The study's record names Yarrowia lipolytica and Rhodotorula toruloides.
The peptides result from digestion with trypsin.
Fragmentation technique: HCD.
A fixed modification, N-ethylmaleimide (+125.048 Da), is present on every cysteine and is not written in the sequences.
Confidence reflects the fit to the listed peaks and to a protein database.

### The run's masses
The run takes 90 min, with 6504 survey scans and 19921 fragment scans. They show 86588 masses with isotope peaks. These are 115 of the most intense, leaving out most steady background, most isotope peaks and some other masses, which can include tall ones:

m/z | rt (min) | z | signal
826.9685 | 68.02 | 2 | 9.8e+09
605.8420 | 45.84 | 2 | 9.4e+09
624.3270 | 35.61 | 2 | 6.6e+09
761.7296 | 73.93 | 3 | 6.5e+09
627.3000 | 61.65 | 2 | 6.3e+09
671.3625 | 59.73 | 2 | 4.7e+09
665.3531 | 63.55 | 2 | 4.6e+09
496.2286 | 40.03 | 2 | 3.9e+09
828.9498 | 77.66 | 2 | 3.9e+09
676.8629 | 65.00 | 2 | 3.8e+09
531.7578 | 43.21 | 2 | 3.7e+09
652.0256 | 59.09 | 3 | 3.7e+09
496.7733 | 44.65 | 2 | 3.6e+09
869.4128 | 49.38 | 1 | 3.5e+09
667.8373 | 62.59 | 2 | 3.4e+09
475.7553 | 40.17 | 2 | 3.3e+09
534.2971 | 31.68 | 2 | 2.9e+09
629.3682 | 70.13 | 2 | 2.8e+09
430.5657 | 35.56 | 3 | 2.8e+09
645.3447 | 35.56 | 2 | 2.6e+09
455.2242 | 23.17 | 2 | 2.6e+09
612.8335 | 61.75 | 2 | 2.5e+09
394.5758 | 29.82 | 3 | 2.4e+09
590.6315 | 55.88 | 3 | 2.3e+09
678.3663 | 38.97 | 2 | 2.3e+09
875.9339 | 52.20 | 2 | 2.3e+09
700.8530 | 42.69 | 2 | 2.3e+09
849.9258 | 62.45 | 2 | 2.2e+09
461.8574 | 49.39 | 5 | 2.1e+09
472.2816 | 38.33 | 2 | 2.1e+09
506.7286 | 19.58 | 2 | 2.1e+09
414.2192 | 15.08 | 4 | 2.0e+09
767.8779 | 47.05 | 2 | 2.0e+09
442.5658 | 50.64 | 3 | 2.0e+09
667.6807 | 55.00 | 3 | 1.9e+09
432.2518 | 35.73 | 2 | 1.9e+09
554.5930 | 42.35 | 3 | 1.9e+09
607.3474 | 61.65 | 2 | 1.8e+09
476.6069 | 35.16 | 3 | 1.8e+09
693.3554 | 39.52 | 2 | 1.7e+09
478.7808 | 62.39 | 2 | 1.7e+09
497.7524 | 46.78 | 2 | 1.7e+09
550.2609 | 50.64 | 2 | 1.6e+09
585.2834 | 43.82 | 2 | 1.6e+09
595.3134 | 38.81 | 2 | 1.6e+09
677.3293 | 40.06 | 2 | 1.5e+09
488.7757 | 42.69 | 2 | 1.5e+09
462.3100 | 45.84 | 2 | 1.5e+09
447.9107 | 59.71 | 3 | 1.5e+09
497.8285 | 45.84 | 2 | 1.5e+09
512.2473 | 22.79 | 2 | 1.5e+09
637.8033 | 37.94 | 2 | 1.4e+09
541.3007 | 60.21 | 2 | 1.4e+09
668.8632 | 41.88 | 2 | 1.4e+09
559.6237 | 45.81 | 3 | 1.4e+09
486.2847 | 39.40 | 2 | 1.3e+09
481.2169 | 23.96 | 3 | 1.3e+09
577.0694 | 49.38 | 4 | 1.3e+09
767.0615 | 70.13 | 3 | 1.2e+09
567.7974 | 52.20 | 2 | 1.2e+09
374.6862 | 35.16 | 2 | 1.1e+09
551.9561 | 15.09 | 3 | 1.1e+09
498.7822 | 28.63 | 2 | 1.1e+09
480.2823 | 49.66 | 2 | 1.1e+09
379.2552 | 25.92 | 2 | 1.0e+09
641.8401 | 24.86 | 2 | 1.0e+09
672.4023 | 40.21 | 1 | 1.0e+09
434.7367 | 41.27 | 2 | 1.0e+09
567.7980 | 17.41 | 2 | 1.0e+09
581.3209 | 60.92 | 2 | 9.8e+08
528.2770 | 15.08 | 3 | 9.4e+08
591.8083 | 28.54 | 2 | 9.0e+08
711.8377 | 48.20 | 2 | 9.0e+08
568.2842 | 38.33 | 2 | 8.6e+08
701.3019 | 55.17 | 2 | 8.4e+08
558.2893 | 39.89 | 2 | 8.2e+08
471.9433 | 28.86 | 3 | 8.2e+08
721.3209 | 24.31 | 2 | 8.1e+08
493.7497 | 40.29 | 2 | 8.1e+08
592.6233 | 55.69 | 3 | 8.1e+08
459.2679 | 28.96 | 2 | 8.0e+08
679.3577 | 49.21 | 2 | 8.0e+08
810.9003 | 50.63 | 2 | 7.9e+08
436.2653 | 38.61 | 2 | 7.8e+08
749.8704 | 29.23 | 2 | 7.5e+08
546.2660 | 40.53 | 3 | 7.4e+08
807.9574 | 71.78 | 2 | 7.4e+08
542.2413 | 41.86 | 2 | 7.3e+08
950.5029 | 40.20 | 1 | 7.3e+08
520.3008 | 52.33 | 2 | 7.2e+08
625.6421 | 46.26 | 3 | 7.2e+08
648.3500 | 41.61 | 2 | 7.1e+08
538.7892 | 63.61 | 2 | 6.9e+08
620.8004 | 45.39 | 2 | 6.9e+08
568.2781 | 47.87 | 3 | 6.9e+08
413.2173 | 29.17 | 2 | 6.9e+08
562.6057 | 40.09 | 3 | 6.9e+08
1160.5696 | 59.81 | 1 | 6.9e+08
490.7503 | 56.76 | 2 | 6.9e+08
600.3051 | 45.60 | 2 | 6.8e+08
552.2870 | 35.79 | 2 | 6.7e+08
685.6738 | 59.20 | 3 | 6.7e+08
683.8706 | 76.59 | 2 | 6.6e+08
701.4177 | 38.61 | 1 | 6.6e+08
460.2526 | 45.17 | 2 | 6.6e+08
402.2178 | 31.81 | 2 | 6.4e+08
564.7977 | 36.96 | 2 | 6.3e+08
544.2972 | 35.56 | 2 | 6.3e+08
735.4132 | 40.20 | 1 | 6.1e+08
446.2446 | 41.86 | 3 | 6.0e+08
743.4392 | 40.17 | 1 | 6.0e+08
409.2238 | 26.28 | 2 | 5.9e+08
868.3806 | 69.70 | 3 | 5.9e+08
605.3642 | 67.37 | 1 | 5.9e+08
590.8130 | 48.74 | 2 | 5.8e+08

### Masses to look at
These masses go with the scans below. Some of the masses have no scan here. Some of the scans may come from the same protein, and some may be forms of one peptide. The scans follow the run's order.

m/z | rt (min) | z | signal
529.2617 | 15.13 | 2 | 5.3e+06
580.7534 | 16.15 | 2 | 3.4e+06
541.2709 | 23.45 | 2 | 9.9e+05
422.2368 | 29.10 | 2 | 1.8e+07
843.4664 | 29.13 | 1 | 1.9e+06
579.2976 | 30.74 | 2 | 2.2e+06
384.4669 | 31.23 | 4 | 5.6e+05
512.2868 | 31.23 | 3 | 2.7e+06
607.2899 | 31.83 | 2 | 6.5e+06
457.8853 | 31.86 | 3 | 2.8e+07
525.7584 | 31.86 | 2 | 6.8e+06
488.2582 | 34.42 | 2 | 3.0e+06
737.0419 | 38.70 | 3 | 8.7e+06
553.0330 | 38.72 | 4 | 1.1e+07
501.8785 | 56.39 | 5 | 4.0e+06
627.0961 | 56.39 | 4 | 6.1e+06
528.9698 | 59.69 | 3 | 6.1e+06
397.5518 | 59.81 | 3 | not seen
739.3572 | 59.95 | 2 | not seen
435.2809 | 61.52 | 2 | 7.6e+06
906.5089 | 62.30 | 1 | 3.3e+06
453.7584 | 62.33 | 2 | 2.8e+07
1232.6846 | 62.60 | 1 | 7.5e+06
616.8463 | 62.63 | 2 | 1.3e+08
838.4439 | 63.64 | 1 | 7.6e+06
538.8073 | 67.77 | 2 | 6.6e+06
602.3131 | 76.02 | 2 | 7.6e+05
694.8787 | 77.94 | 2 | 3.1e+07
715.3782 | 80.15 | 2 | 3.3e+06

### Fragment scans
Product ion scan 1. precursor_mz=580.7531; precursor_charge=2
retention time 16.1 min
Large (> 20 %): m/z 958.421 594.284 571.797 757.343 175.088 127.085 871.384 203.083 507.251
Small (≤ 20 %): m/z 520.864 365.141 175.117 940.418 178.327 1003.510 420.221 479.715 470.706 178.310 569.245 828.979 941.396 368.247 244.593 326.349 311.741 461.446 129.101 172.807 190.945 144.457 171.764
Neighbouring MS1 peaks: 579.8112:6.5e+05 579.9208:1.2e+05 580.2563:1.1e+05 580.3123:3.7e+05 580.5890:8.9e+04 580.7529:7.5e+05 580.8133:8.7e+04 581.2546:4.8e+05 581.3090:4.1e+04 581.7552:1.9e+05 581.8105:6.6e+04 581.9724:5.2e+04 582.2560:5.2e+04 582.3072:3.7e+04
Match: AMSNYSSTSGR (near certain, 99%)
Peak assignments: y9 at 958.42, y6 at 594.28, y7 at 757.34, a2 at 175.09, y8 at 871.38, b2 at 203.08, y5 at 507.25, y1 at 175.12, y9-H2O at 940.42, y4 at 420.22, y9(2+) at 479.72, y9-H2O(2+) at 470.71, y9-NH3 at 941.40

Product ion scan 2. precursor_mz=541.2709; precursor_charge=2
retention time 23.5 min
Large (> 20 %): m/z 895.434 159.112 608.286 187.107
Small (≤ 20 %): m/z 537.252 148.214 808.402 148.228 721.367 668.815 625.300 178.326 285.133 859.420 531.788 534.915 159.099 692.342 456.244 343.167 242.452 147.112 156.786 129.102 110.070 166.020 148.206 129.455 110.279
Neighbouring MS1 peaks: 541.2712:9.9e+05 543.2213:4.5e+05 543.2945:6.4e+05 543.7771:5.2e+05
Match: SVSSLASTDSK (near certain, 99%)
Peak assignments: y9 at 895.43, a2 at 159.11, y6 at 608.29, b2 at 187.11, y5 at 537.25, y8 at 808.40, y7 at 721.37, b5-H2O at 456.24, y1 at 147.11, y1-H2O at 129.10

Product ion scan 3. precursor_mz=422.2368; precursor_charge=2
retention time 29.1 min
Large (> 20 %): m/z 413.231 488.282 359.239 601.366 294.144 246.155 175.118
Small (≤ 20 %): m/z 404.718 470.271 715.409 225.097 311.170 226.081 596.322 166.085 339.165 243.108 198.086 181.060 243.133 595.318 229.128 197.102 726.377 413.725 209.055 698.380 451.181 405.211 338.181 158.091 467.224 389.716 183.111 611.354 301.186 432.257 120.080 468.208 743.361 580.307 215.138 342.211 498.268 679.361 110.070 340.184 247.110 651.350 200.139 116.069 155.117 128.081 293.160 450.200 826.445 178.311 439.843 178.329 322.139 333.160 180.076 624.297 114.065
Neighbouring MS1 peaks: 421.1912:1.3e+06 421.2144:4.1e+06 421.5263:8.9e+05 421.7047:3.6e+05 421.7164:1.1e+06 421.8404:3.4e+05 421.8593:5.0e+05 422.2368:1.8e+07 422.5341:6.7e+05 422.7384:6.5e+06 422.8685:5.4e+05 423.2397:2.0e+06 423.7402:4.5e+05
Match: QNIELAR (very likely, 95%)
Peak assignments: parent-H2O(2+) at 413.23, y4 at 488.28, y3 at 359.24, y5 at 601.37, y2 at 246.16, y1 at 175.12, y4-H2O at 470.27, y6 at 715.41, b2-H2O at 225.10, b2-NH3 at 226.08, b3-NH3 at 339.17, b2 at 243.11, internal IE at 243.13, y2-NH3 at 229.13, parent-NH3(2+) at 413.73, y6-NH3 at 698.38, b3-H2O at 338.18, y1-NH3 at 158.09, b4-H2O at 467.22, y5(2+) at 301.19, b4-NH3 at 468.21, b5-H2O at 580.31, internal IE-CO at 215.14, y3-NH3 at 342.21, b6-H2O at 651.35

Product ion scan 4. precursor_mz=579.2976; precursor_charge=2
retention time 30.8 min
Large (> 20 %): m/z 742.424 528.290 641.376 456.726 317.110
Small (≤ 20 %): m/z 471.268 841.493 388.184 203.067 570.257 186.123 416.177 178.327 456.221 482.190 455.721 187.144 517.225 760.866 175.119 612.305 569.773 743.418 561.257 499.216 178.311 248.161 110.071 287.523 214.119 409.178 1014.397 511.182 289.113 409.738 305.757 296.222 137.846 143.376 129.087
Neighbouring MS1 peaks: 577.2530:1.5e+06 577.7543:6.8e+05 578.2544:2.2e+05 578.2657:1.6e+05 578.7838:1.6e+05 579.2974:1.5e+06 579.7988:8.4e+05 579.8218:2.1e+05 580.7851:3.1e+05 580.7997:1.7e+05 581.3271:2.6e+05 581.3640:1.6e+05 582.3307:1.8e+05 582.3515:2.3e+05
Match: SDNVTLGPQAR (near certain, 99%)
Peak assignments: y7 at 742.42, y5 at 528.29, y6 at 641.38, b3 at 317.11, y4 at 471.27, y8 at 841.49, a4 at 388.18, b2 at 203.07, internal NV-CO at 186.12, b4 at 416.18, b5 at 517.23, y1 at 175.12, b6-H2O at 612.31, b5-H2O at 499.22, internal NV at 214.12, a3 at 289.11

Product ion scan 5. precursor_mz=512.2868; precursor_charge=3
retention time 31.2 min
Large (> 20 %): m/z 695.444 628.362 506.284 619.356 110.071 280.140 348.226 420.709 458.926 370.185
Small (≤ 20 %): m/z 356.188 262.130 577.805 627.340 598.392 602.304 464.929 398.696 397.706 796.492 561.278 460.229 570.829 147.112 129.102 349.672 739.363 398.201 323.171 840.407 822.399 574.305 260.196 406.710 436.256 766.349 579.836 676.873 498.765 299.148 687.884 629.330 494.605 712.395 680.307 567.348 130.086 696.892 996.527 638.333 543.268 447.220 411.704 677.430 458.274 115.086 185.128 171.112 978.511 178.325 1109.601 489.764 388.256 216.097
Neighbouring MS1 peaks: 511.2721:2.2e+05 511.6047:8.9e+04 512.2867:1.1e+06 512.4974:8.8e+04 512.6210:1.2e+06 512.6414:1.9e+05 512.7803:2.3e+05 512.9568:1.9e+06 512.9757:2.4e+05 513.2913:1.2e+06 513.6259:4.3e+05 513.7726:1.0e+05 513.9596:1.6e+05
Match: AAHPPQHTPPLQLK (near certain, 99%)
Peak assignments: y6 at 695.44, y11(2+) at 628.36, parent-H2O(3+) at 506.28, y11-H2O(2+) at 619.36, immonium H at 110.07, b3 at 280.14, y6(2+) at 348.23, b8(2+) at 420.71, b7(2+) at 370.19, b3-H2O at 262.13, y5 at 598.39, b6 at 602.30, y12(3+) at 464.93, y7 at 796.49, internal PPQHT at 561.28, b9-H2O(2+) at 460.23, y10-H2O(2+) at 570.83, y1 at 147.11, y1-H2O at 129.10, b7 at 739.36, internal PPQ at 323.17, b8 at 840.41, b8-H2O at 822.40, b11(2+) at 574.31, y2 at 260.20, internal PPLQ at 436.26, y10(2+) at 579.84, y12-H2O(2+) at 687.88, b12-H2O(2+) at 629.33, y1-NH3 at 130.09, y12(2+) at 696.89, b12(2+) at 638.33, b8-H2O(2+) at 411.70, y8-H2O(2+) at 458.27, a2 at 115.09, y3 at 388.26

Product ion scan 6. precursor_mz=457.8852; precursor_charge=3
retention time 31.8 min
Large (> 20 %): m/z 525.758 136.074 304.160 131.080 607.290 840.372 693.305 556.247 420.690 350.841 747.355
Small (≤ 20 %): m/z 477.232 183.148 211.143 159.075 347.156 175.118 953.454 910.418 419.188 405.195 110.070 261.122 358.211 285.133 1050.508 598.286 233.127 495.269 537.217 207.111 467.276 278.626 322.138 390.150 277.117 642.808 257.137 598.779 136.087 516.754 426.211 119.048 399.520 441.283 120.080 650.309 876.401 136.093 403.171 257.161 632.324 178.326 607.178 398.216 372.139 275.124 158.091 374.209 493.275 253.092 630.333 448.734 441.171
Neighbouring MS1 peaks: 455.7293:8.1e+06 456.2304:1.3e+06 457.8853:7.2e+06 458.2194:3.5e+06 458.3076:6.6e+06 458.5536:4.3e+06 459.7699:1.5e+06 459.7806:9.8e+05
Match: SAYPLFHHDER (near certain, 99%)
Peak assignments: y8(2+) at 525.76, immonium Y at 136.07, y2 at 304.16, a2 at 131.08, y9(2+) at 607.29, y6 at 840.37, y5 at 693.31, y4 at 556.25, y6(2+) at 420.69, y8(3+) at 350.84, internal PLFHHD at 747.36, b8(2+) at 477.23, internal PL-CO at 183.15, internal PL at 211.14, b2 at 159.08, y5(2+) at 347.16, y1 at 175.12, b8 at 953.45, b4 at 419.19, y9(3+) at 405.20, immonium H at 110.07, internal YP at 261.12, internal PLF at 358.21, internal FH at 285.13, y8 at 1050.51, y9-H2O(2+) at 598.29, internal YP-CO at 233.13, internal PLFH at 495.27, internal FHHD at 537.22, y4(2+) at 278.63, b3 at 322.14, internal HHD at 390.15, y10(2+) at 642.81, internal FH-CO at 257.14, y9-NH3(2+) at 598.78, y8-H2O(2+) at 516.75, immonium F at 120.08, internal PLFHH at 632.32, internal LFH at 398.22, internal HH at 275.12, y1-NH3 at 158.09, internal YPL at 374.21, internal HD at 253.09

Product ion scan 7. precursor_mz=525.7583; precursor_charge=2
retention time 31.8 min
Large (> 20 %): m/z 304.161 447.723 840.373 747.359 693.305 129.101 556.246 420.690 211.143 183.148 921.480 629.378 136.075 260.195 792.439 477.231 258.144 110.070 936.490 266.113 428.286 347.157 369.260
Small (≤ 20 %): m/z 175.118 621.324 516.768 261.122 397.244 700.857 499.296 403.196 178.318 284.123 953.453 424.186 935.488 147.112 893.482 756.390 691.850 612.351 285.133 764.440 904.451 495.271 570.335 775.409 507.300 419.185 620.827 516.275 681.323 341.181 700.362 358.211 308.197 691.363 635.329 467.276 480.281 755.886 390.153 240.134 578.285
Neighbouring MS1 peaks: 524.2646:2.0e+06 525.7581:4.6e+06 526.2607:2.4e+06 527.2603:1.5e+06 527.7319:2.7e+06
Relative to scan 6, the neutral mass is about 321.13 Da lighter. The two peak together, so the shorter may have broken off the longer in the ion source. Shared peaks include scan 6's y1, y2, y4, y5, y5(2+), y6 and y6(2+).
Match: PLFHHDER (near certain, 99%)
Peak assignments: y2 at 304.16, y6 at 840.37, b6 at 747.36, y5 at 693.31, y4 at 556.25, y6(2+) at 420.69, b2 at 211.14, a2 at 183.15, y7(2+) at 477.23, immonium H at 110.07, y5(2+) at 347.16, y1 at 175.12, y7 at 953.45, internal FH at 285.13, b4 at 495.27, y3 at 419.19, b3 at 358.21, a4 at 467.28, internal HHD at 390.15

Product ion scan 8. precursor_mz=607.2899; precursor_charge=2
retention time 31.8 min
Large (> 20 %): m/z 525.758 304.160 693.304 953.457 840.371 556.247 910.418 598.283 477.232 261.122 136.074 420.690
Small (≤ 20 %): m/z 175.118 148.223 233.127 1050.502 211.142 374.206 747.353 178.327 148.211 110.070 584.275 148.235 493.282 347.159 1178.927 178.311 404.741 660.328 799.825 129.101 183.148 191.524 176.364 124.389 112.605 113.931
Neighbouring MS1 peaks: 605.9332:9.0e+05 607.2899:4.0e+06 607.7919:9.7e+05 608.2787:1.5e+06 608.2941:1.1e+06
Against scan 6, the neutral mass is about 158.07 Da lighter. The two peak together, so the shorter may have broken off the longer in the ion source. The peaks in common include that scan's y2, y4, y5, y5(2+), y6, y6(2+), y8 and y8(2+). Shifted by that mass: scan 6's b4 to 261.12 (b2 here).
Match: YPLFHHDER (near certain, 99%)
Peak assignments: y8(2+) at 525.76, y2 at 304.16, y5 at 693.30, y7 at 953.46, y6 at 840.37, y4 at 556.25, b7 at 910.42, parent-H2O(2+) at 598.28, y7(2+) at 477.23, b2 at 261.12, immonium Y at 136.07, y6(2+) at 420.69, y1 at 175.12, a2 at 233.13, y8 at 1050.50, internal PL at 211.14, b3 at 374.21, internal PLFHHD at 747.35, immonium H at 110.07, y5(2+) at 347.16, internal PL-CO at 183.15

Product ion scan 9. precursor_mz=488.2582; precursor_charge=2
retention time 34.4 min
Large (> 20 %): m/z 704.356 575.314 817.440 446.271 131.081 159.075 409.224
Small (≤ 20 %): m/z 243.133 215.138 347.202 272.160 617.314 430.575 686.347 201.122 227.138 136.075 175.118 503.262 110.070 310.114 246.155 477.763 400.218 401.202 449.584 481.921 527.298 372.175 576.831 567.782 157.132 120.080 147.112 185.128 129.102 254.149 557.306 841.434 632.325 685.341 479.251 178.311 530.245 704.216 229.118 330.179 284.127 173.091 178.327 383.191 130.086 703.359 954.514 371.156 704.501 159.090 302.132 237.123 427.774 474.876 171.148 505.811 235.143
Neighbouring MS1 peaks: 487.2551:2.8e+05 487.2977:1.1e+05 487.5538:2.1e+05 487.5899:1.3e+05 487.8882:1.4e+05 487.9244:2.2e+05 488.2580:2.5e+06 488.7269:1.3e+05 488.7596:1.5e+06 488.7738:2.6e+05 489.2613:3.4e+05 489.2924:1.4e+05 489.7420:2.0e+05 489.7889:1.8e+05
Match: no peptide assigned

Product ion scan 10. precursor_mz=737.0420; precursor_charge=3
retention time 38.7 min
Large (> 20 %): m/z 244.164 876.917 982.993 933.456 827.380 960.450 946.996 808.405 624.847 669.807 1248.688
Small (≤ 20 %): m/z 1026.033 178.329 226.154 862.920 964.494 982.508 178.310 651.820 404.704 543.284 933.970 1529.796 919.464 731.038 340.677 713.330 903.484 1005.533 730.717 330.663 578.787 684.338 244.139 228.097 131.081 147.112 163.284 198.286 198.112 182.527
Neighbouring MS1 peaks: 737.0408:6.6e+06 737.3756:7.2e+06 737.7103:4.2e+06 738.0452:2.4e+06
Match: GTSASTVRPMSVAGVAGHEAAPR (very likely, 90%)
Peak assignments: y19(2+) at 947.00, y8 at 808.41, y21(2+) at 1026.03, y10 at 964.49, y20(2+) at 982.51, b14(2+) at 651.82, y8(2+) at 404.70, y5 at 543.28, b20(2+) at 933.97, b17 at 1529.80, parent-H2O(3+) at 731.04, y6(2+) at 340.68, y18(2+) at 903.48, b12-H2O(2+) at 578.79, b3-H2O at 228.10, a2 at 131.08

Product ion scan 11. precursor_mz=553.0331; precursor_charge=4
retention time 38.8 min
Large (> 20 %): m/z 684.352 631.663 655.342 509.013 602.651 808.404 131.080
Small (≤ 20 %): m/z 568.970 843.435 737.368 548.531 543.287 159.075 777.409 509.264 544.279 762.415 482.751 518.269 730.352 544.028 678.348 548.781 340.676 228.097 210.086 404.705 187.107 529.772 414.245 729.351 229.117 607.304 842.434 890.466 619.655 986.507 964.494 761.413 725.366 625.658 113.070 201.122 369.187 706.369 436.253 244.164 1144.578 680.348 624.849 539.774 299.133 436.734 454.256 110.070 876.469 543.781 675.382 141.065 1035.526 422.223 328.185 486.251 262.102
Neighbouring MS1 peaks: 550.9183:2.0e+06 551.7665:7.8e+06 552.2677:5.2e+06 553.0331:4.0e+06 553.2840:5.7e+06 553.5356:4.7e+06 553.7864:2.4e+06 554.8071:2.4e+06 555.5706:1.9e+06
Same neutral mass as scan 10, in a different charge state and at about the same time. Shared peaks include that scan's y5, y6(2+), y8, y8(2+) and y10.
Match: GTSASTVRPMSVAGVAGHEAAPR (near certain, 99%)
Peak assignments: y21(3+) at 684.35, y19(3+) at 631.66, y20(3+) at 655.34, y18(3+) at 602.65, y8 at 808.40, a2 at 131.08, y17(3+) at 568.97, y7 at 737.37, parent-H2O(4+) at 548.53, y5 at 543.29, b2 at 159.08, y11-H2O(2+) at 509.26, y10(2+) at 482.75, y11(2+) at 518.27, parent-NH3(4+) at 548.78, y6(2+) at 340.68, b3-H2O at 228.10, y8(2+) at 404.71, internal SV at 187.11, y4 at 414.25, y10 at 964.49, y15(2+) at 725.37, internal TV at 201.12, y7(2+) at 369.19, y6 at 680.35, b4-H2O at 299.13, immonium H at 110.07, b2-H2O at 141.07, y11 at 1035.53

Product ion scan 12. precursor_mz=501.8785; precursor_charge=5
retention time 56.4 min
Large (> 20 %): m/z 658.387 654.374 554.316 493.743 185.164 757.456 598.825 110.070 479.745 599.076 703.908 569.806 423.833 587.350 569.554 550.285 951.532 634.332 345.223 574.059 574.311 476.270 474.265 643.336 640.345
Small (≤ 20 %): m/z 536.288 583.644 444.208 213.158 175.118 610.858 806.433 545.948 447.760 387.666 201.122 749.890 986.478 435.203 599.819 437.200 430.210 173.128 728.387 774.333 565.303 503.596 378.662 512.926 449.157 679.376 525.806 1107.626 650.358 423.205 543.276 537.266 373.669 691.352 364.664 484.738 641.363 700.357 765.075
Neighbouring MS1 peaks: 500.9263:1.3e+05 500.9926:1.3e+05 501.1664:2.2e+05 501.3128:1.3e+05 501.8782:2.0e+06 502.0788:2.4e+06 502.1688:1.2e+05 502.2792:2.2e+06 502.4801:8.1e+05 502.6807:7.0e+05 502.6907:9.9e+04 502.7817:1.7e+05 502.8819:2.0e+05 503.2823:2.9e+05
Match: LVEQNHQHLVSLGVGHVALEAVR (near certain, 99%)
Peak assignments: y6 at 658.39, y13(2+) at 654.37, y11(2+) at 554.32, b8(2+) at 493.74, a2 at 185.16, y7 at 757.46, immonium H at 110.07, y14(2+) at 703.91, y5 at 587.35, b9(2+) at 550.29, y9 at 951.53, b11-H2O(2+) at 634.33, y3 at 345.22, y9(2+) at 476.27, y4 at 474.27, b11(2+) at 643.34, b18(3+) at 640.35, b16(3+) at 583.64, b2 at 213.16, y1 at 175.12, y12(2+) at 610.86, b15(2+) at 806.43, y8(2+) at 447.76, internal SL at 201.12, b8 at 986.48, b10(2+) at 599.82, internal SL-CO at 173.13, b13(2+) at 728.39, y19(3+) at 679.38, y10(2+) at 525.81, y11 at 1107.63, b8-H2O(2+) at 484.74, y18(3+) at 641.36, y21(3+) at 765.08

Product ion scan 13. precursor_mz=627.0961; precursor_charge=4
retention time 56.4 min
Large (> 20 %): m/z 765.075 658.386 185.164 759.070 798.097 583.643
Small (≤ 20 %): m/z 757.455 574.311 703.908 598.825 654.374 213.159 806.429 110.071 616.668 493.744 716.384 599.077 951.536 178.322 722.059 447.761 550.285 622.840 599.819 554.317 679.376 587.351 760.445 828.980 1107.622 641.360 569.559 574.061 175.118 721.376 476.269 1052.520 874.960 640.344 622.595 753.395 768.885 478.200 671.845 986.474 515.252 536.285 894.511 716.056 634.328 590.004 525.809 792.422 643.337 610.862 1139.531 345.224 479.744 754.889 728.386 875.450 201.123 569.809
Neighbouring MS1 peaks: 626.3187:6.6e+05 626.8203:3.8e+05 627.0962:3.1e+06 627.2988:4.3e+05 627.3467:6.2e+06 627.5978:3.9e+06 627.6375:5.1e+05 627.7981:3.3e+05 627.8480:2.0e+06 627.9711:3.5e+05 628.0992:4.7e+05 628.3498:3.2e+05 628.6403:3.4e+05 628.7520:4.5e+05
Same neutral mass as scan 12, at another charge and at about the same time. Recurring here: scan 12's y11, y11(2+), y12(2+), y13(2+), y14(2+), y18(3+), y19(3+) and y21(3+).
Match: LVEQNHQHLVSLGVGHVALEAVR (near certain, 99%)
Peak assignments: y21(3+) at 765.08, y6 at 658.39, a2 at 185.16, y22(3+) at 798.10, b16(3+) at 583.64, y7 at 757.46, y21(4+)+i at 574.31, y14(2+) at 703.91, y22(4+) at 598.83, y13(2+) at 654.37, b2 at 213.16, b15(2+) at 806.43, immonium H at 110.07, b17(3+) at 616.67, b8(2+) at 493.74, y22(4+)+i at 599.08, y9 at 951.54, y20(3+) at 722.06, y8(2+) at 447.76, b9(2+) at 550.29, parent-NH3(4+) at 622.84, b10(2+) at 599.82, y11(2+) at 554.32, y19(3+) at 679.38, y5 at 587.35, y15(2+) at 760.45, y16(2+) at 828.98, y11 at 1107.62, y18(3+) at 641.36, y21(4+) at 574.06, y1 at 175.12, y9(2+) at 476.27, b16(2+) at 874.96, b18(3+) at 640.34, parent-H2O(4+) at 622.60, b8 at 986.47, y8 at 894.51, b11-H2O(2+) at 634.33, y10(2+) at 525.81, b11(2+) at 643.34, y12(2+) at 610.86, y3 at 345.22, b13(2+) at 728.39, internal SL at 201.12

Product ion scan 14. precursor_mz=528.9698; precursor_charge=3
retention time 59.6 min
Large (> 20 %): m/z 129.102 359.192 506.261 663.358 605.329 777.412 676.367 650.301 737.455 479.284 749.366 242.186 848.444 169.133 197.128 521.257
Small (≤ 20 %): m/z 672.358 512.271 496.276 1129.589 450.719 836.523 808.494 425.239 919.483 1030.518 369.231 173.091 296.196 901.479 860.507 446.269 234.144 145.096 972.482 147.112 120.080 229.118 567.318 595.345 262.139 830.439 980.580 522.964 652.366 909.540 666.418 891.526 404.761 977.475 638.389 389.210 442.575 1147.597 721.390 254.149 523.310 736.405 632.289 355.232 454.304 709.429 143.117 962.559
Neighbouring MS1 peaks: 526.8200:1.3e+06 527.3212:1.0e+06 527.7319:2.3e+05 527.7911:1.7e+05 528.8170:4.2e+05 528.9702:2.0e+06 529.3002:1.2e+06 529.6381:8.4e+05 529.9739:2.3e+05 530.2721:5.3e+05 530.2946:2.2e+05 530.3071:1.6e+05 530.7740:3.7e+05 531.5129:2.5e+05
Match: IKPVVEAATAVFPDK (near certain, 99%)
Peak assignments: y1-H2O at 129.10, y3 at 359.19, y4 at 506.26, y13-H2O(2+) at 663.36, y5 at 605.33, y7 at 777.41, y6 at 676.37, b7 at 737.46, b2 at 242.19, y8 at 848.44, internal PV-CO at 169.13, internal PV at 197.13, y13(2+) at 672.36, internal PVVEA at 496.28, y11-H2O at 1129.59, b8 at 808.49, internal PVVE at 425.24, y9 at 919.48, y10-H2O at 1030.52, b7(2+) at 369.23, internal AT at 173.09, internal PVV at 296.20, y9-H2O at 901.48, b9-H2O(2+) at 446.27, internal AT-CO at 145.10, y1 at 147.11, immonium F at 120.08, internal VE at 229.12, y2 at 262.14, y8-H2O at 830.44, b10 at 980.58, parent-H2O(3+) at 522.96, b9 at 909.54, b6 at 666.42, b9-H2O at 891.53, y7(2+) at 389.21, y11 at 1147.60, y14(2+) at 736.41, b10-H2O at 962.56

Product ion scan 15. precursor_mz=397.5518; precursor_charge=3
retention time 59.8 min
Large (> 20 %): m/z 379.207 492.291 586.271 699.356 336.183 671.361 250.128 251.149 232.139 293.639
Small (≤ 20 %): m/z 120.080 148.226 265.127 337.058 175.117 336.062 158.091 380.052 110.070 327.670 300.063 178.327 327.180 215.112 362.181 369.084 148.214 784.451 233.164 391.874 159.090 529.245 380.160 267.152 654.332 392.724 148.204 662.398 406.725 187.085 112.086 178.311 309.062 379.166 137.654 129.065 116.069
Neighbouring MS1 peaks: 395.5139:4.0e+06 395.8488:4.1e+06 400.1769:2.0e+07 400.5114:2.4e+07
Match: no peptide assigned

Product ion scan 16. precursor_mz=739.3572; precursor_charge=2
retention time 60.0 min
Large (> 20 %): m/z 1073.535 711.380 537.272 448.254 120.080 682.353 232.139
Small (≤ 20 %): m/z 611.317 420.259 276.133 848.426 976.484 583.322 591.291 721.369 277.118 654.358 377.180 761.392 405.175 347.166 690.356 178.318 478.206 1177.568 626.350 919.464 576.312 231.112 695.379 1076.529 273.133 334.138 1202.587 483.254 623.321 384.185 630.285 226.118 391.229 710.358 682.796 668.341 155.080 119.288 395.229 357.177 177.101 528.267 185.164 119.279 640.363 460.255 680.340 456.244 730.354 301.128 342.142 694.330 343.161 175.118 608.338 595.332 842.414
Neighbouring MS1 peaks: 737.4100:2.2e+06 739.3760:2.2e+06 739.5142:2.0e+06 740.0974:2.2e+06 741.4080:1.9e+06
Match: AGFEPGASAVLMN[+0.9840]GR (near certain, 99%)
Peak assignments: y11 at 1073.54, y11(2+) at 537.27, immonium F at 120.08, y2 at 232.14, b3 at 276.13, y8 at 848.43, y10 at 976.48, y5 at 591.29, internal FE at 277.12, a4 at 377.18, y7 at 761.39, b4 at 405.18, y3 at 347.17, y6 at 690.36, y4 at 478.21, y9 at 919.46, internal GFE at 334.14, y12 at 1202.59, internal PGASAV at 483.25, internal PGASA at 384.19, b7 at 630.29, internal PGA at 226.12, internal PG at 155.08, y11-H2O(2+) at 528.27, parent-H2O(2+) at 730.35, y1 at 175.12

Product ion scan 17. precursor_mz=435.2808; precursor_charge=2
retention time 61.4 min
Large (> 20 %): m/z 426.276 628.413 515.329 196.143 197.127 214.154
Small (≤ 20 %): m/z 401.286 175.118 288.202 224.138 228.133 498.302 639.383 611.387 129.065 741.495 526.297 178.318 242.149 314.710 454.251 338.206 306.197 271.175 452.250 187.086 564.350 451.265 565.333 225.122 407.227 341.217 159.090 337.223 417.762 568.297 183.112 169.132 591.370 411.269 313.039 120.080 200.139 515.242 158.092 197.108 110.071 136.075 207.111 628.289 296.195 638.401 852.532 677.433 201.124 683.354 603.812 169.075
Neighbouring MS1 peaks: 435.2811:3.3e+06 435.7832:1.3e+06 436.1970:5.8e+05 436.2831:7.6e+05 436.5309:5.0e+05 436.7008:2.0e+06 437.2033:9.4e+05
Match: QILNILR (near certain, 99%)
Peak assignments: parent-H2O(2+) at 426.28, y5 at 628.41, y4 at 515.33, a2 at 214.15, y3 at 401.29, y1 at 175.12, y2 at 288.20, b2-H2O at 224.14, internal LN at 228.13, y4-NH3 at 498.30, y5-NH3 at 611.39, y6 at 741.50, b2 at 242.15, y5(2+) at 314.71, b3-NH3 at 338.21, y5-NH3(2+) at 306.20, y2-NH3 at 271.18, b4-NH3 at 452.25, b5-H2O at 564.35, b4-H2O at 451.27, b5-NH3 at 565.33, b2-NH3 at 225.12, internal ILN at 341.22, b3-H2O at 337.22, internal LN-CO at 200.14, y1-NH3 at 158.09, b6-H2O at 677.43

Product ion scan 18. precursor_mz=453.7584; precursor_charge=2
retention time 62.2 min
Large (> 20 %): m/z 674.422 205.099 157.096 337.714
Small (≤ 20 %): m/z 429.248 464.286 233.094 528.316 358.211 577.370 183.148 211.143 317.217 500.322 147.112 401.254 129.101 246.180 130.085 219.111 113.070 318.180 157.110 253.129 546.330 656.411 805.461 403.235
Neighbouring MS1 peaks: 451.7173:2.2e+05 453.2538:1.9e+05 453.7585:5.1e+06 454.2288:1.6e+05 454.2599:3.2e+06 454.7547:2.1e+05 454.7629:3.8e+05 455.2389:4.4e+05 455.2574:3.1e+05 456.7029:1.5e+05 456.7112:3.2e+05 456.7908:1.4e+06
Match: TMPLFAVK (near certain, 99%)
Peak assignments: y6 at 674.42, a2 at 205.10, y6(2+) at 337.71, internal PLFA at 429.25, y4 at 464.29, b2 at 233.09, internal PLFAV at 528.32, internal PLF at 358.21, y5 at 577.37, internal PL-CO at 183.15, internal PL at 211.14, y3 at 317.22, y1 at 147.11, y1-H2O at 129.10, y2 at 246.18, y1-NH3 at 130.09, internal FA at 219.11, internal FAV at 318.18, y7 at 805.46, y7(2+) at 403.24

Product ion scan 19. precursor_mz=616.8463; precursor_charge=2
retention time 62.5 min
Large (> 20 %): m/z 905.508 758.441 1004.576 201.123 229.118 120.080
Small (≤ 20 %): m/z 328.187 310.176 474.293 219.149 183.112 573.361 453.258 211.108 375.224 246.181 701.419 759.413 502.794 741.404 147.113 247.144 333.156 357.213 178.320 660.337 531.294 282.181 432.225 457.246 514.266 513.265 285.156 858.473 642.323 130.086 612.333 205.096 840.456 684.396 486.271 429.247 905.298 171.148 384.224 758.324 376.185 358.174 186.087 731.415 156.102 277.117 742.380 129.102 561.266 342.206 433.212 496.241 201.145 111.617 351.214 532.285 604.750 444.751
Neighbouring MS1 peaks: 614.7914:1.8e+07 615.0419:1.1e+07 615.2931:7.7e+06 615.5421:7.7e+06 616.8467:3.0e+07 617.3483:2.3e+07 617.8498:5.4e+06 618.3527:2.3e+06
Match: EVVFGQVVEVK (near certain, 99%)
Peak assignments: y8 at 905.51, y7 at 758.44, y9 at 1004.58, a2 at 201.12, b2 at 229.12, immonium F at 120.08, b3 at 328.19, b3-H2O at 310.18, y4 at 474.29, internal VF-CO at 219.15, y5 at 573.36, y8(2+) at 453.26, b2-H2O at 211.11, y3 at 375.22, y2 at 246.18, y6 at 701.42, b7 at 759.41, y9(2+) at 502.79, y1 at 147.11, internal VF at 247.14, internal FGQ at 333.16, y3-H2O at 357.21, b6 at 660.34, internal VFGQ at 432.23, b4-H2O at 457.25, b5-H2O at 514.27, internal GQV at 285.16, b8 at 858.47, b6-H2O at 642.32, y1-NH3 at 130.09, internal FG at 205.10, b8-H2O at 840.46, y6-NH3 at 684.40, internal GQVV at 384.22, internal GQ at 186.09, b7-NH3 at 742.38, y1-H2O at 129.10, y6-H2O(2+) at 342.21, y6(2+) at 351.21

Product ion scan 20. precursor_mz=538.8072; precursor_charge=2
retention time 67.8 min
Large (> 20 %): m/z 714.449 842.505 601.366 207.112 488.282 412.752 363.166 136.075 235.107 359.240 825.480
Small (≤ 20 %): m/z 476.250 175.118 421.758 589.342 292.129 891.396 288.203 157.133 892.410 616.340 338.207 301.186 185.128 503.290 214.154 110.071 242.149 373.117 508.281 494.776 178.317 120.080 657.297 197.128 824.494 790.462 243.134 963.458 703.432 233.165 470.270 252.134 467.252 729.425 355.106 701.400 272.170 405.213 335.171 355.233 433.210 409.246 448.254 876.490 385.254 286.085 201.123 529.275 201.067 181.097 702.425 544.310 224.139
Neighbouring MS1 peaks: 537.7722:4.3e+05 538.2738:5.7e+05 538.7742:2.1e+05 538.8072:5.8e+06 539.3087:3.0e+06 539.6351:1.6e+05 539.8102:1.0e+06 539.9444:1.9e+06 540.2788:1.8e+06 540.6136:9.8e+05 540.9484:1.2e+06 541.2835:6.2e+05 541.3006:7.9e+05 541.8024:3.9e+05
Match: AYQLLEALR (near certain, 99%)
Peak assignments: y6 at 714.45, y7 at 842.51, y5 at 601.37, a2 at 207.11, y4 at 488.28, y7-H2O(2+) at 412.75, b3 at 363.17, immonium Y at 136.08, b2 at 235.11, y3 at 359.24, y7-NH3 at 825.48, b4 at 476.25, y1 at 175.12, y7(2+) at 421.76, internal YQ at 292.13, y2 at 288.20, internal AL-CO at 157.13, y5(2+) at 301.19, internal AL at 185.13, y8(2+) at 503.29, internal QL-CO at 214.15, internal QL at 242.15, y8-NH3(2+) at 494.78, y7-H2O at 824.49, internal LE at 243.13, y4-H2O at 470.27, internal YQL at 405.21, a3 at 335.17, internal QLL at 355.23, a4 at 448.25
Likely interfering peptide: CGSLGFLPR, 2+, precursor 537.77. Ions: y2 at 272.17, b2 at 286.09, b3 at 373.12, y3 at 385.25, y5 at 589.34, y6 at 702.43

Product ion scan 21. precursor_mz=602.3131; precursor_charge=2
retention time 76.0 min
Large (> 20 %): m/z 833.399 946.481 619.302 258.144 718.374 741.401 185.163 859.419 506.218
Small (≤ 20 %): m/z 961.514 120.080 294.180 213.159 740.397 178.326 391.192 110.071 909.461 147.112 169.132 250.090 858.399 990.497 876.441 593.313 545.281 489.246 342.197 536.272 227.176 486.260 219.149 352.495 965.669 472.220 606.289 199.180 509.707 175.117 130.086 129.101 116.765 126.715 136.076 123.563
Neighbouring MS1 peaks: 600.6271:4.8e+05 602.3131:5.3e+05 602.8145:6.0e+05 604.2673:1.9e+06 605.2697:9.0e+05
Match: SGLLDVLDSER (near certain, 99%)
Peak assignments: y7 at 833.40, y8 at 946.48, y5 at 619.30, b3 at 258.14, y6 at 718.37, internal VL-CO at 185.16, y4 at 506.22, internal VL at 213.16, y3 at 391.19, parent-H2O(2+) at 593.31, internal LL at 227.18, internal LL-CO at 199.18, y1 at 175.12

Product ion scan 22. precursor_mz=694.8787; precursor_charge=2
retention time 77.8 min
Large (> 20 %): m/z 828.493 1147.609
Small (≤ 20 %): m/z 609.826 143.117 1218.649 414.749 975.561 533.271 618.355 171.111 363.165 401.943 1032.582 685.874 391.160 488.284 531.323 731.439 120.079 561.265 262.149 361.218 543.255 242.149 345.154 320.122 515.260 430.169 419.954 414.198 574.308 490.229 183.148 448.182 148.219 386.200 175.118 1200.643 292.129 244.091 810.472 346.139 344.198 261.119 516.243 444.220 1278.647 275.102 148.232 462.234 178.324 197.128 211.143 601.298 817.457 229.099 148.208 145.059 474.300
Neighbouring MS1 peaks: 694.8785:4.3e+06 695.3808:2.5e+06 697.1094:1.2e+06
Match: QSPTFPLEVSKR (very likely, 90%)
Peak assignments: y7 at 828.49, y7(2+) at 414.75, y8 at 975.56, a5 at 533.27, y5 at 618.36, parent-H2O(2+) at 685.87, y8(2+) at 488.28, y6 at 731.44, immonium F at 120.08, b5 at 561.27, b5-H2O at 543.26, b4 at 414.20, internal PL-CO at 183.15, a4 at 386.20, y1 at 175.12, internal PL at 211.14

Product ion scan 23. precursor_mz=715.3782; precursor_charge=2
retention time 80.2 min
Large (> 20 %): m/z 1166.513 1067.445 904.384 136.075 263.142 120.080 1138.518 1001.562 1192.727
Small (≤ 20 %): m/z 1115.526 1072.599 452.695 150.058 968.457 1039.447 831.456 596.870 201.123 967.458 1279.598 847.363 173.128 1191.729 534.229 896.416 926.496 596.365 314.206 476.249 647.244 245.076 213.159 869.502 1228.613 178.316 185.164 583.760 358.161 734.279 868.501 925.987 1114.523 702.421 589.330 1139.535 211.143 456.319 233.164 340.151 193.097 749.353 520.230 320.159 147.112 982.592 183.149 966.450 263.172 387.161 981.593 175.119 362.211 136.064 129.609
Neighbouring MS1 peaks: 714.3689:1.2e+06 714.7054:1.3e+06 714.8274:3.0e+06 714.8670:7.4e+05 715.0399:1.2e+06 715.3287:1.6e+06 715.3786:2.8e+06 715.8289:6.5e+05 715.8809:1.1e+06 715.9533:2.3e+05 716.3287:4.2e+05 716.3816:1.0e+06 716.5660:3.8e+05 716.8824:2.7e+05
Match: EDIAGLELLSVDR (likely, 80%) / EEVAGLELLSVDR (long shot, 10%)
The fragments do not clearly separate these candidates.
Peak assignments, taking the likeliest candidate: y9 at 1001.56, y10 at 1072.60, y7 at 831.46, y4 at 476.25, b2 at 245.08, b3 at 358.16, y6 at 702.42, y5 at 589.33, b3-H2O at 340.15, y1 at 175.12

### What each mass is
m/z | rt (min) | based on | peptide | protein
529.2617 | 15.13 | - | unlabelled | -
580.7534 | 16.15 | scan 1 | AMSNYSSTSGR | BY PROTMAP: gi|647398251|emb|CDR41975.1| RHTO0S06e08416g2_1 [Rhodosporidium toruloides] (A0A0K3CCC4)
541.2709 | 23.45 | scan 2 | SVSSLASTDSK | Uncharacterized protein (A0A0K3CKF2)
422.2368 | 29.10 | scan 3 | QNIELAR | BY PROTMAP: gi|647398251|emb|CDR41975.1| RHTO0S06e08416g2_1 [Rhodosporidium toruloides] (A0A0K3CCC4)
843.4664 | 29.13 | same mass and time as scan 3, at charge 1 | QNIELAR | BY PROTMAP: gi|647398251|emb|CDR41975.1| RHTO0S06e08416g2_1 [Rhodosporidium toruloides] (A0A0K3CCC4)
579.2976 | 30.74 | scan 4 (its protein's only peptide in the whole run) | SDNVTLGPQAR | 40S ribosomal protein S14 (A0A1H6Q0M6) (rests on one peptide)
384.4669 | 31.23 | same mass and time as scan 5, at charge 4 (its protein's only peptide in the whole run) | AAHPPQHTPPLQLK | Sodium Bile acid symporter family-domain containing protein (A0A2T0A115) (rests on one peptide)
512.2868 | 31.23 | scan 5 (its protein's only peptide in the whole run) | AAHPPQHTPPLQLK | Sodium Bile acid symporter family-domain containing protein (A0A2T0A115) (rests on one peptide)
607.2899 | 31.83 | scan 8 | YPLFHHDER | Formin binding protein (A0A2T0AFE2)
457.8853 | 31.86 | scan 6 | SAYPLFHHDER | Formin binding protein (A0A2T0AFE2)
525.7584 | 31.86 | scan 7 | PLFHHDER | Formin binding protein (A0A2T0AFE2)
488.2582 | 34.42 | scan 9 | unlabelled | -
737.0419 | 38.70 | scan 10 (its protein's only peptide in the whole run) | GTSASTVRPMSVAGVAGHEAAPR | Uncharacterized protein (A0A0K3CK34) (rests on one peptide)
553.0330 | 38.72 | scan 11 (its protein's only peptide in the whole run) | GTSASTVRPMSVAGVAGHEAAPR | Uncharacterized protein (A0A0K3CK34) (rests on one peptide)
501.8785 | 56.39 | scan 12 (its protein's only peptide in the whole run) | LVEQNHQHLVSLGVGHVALEAVR | Cystathionine beta-lyase (A0A0K3C736) (rests on one peptide)
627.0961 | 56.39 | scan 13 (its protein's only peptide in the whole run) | LVEQNHQHLVSLGVGHVALEAVR | Cystathionine beta-lyase (A0A0K3C736) (rests on one peptide)
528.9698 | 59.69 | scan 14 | IKPVVEAATAVFPDK | BY PROTMAP: gi|342320670|gb|EGU12609.1| Proteophosphoglycan ppg4 [Rhodotorula glutinis ATCC 204091] (A0A0K3C8L8)
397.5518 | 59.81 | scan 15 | unlabelled | -
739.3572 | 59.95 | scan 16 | AGFEPGASAVLMN[+0.9840]GR | BY PROTMAP: gi|342320670|gb|EGU12609.1| Proteophosphoglycan ppg4 [Rhodotorula glutinis ATCC 204091] (A0A0K3C8L8)
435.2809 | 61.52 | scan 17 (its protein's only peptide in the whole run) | QILNILR | (2E,6E)-farnesyl diphosphate synthase (A0A0K3CJ78) (rests on one peptide)
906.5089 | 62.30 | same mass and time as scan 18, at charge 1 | TMPLFAVK | BY PROTMAP: gi|342320670|gb|EGU12609.1| Proteophosphoglycan ppg4 [Rhodotorula glutinis ATCC 204091] (A0A0K3C8L8)
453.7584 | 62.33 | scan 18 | TMPLFAVK | BY PROTMAP: gi|342320670|gb|EGU12609.1| Proteophosphoglycan ppg4 [Rhodotorula glutinis ATCC 204091] (A0A0K3C8L8)
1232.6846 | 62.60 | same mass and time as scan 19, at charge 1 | EVVFGQVVEVK | BY PROTMAP: gi|342320670|gb|EGU12609.1| Proteophosphoglycan ppg4 [Rhodotorula glutinis ATCC 204091] (A0A0K3C8L8)
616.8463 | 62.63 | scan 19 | EVVFGQVVEVK | BY PROTMAP: gi|342320670|gb|EGU12609.1| Proteophosphoglycan ppg4 [Rhodotorula glutinis ATCC 204091] (A0A0K3C8L8)
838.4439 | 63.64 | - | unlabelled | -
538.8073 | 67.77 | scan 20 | AYQLLEALR | BY PROTMAP: gi|647398251|emb|CDR41975.1| RHTO0S06e08416g2_1 [Rhodosporidium toruloides] (A0A0K3CCC4)
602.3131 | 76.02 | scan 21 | SGLLDVLDSER | BY PROTMAP: gi|342320670|gb|EGU12609.1| Proteophosphoglycan ppg4 [Rhodotorula glutinis ATCC 204091] (A0A0K3C8L8)
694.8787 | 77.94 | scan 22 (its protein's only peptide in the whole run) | QSPTFPLEVSKR | FGENESH: predicted gene_14.234 protein (A0A0K3CPC2) (rests on one peptide)
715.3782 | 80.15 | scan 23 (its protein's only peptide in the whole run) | EDIAGLELLSVDR (uncertain) | Enhancer of mRNA-decapping protein 3 (A0A0K3CFM4), if the peptide is right (rests on one peptide)

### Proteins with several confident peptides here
- Scans 1, 3 and 20: 3 peptides of BY PROTMAP: gi|647398251|emb|CDR41975.1| RHTO0S06e08416g2_1 [Rhodosporidium toruloides] (FGENESH: predicted gene_3.517, A0A0K3CCC4). These scans cover residues 60-68, 460-466 and 879-889 of its 1237 residues.
- Scans 6, 7 and 8: 3 peptides of Formin binding protein (AAT19DRAFT_12149, A0A2T0AFE2). These scans cover residues 423-433 of its 725 residues.
- Scans 14, 16, 18, 19 and 21: 5 peptides of BY PROTMAP: gi|342320670|gb|EGU12609.1| Proteophosphoglycan ppg4 [Rhodotorula glutinis ATCC 204091] (FGENESH: predicted gene_1.681, A0A0K3C8L8). These scans cover residues 653-663, 879-893, 919-933, 1008-1015 and 1097-1107 of its 1120 residues.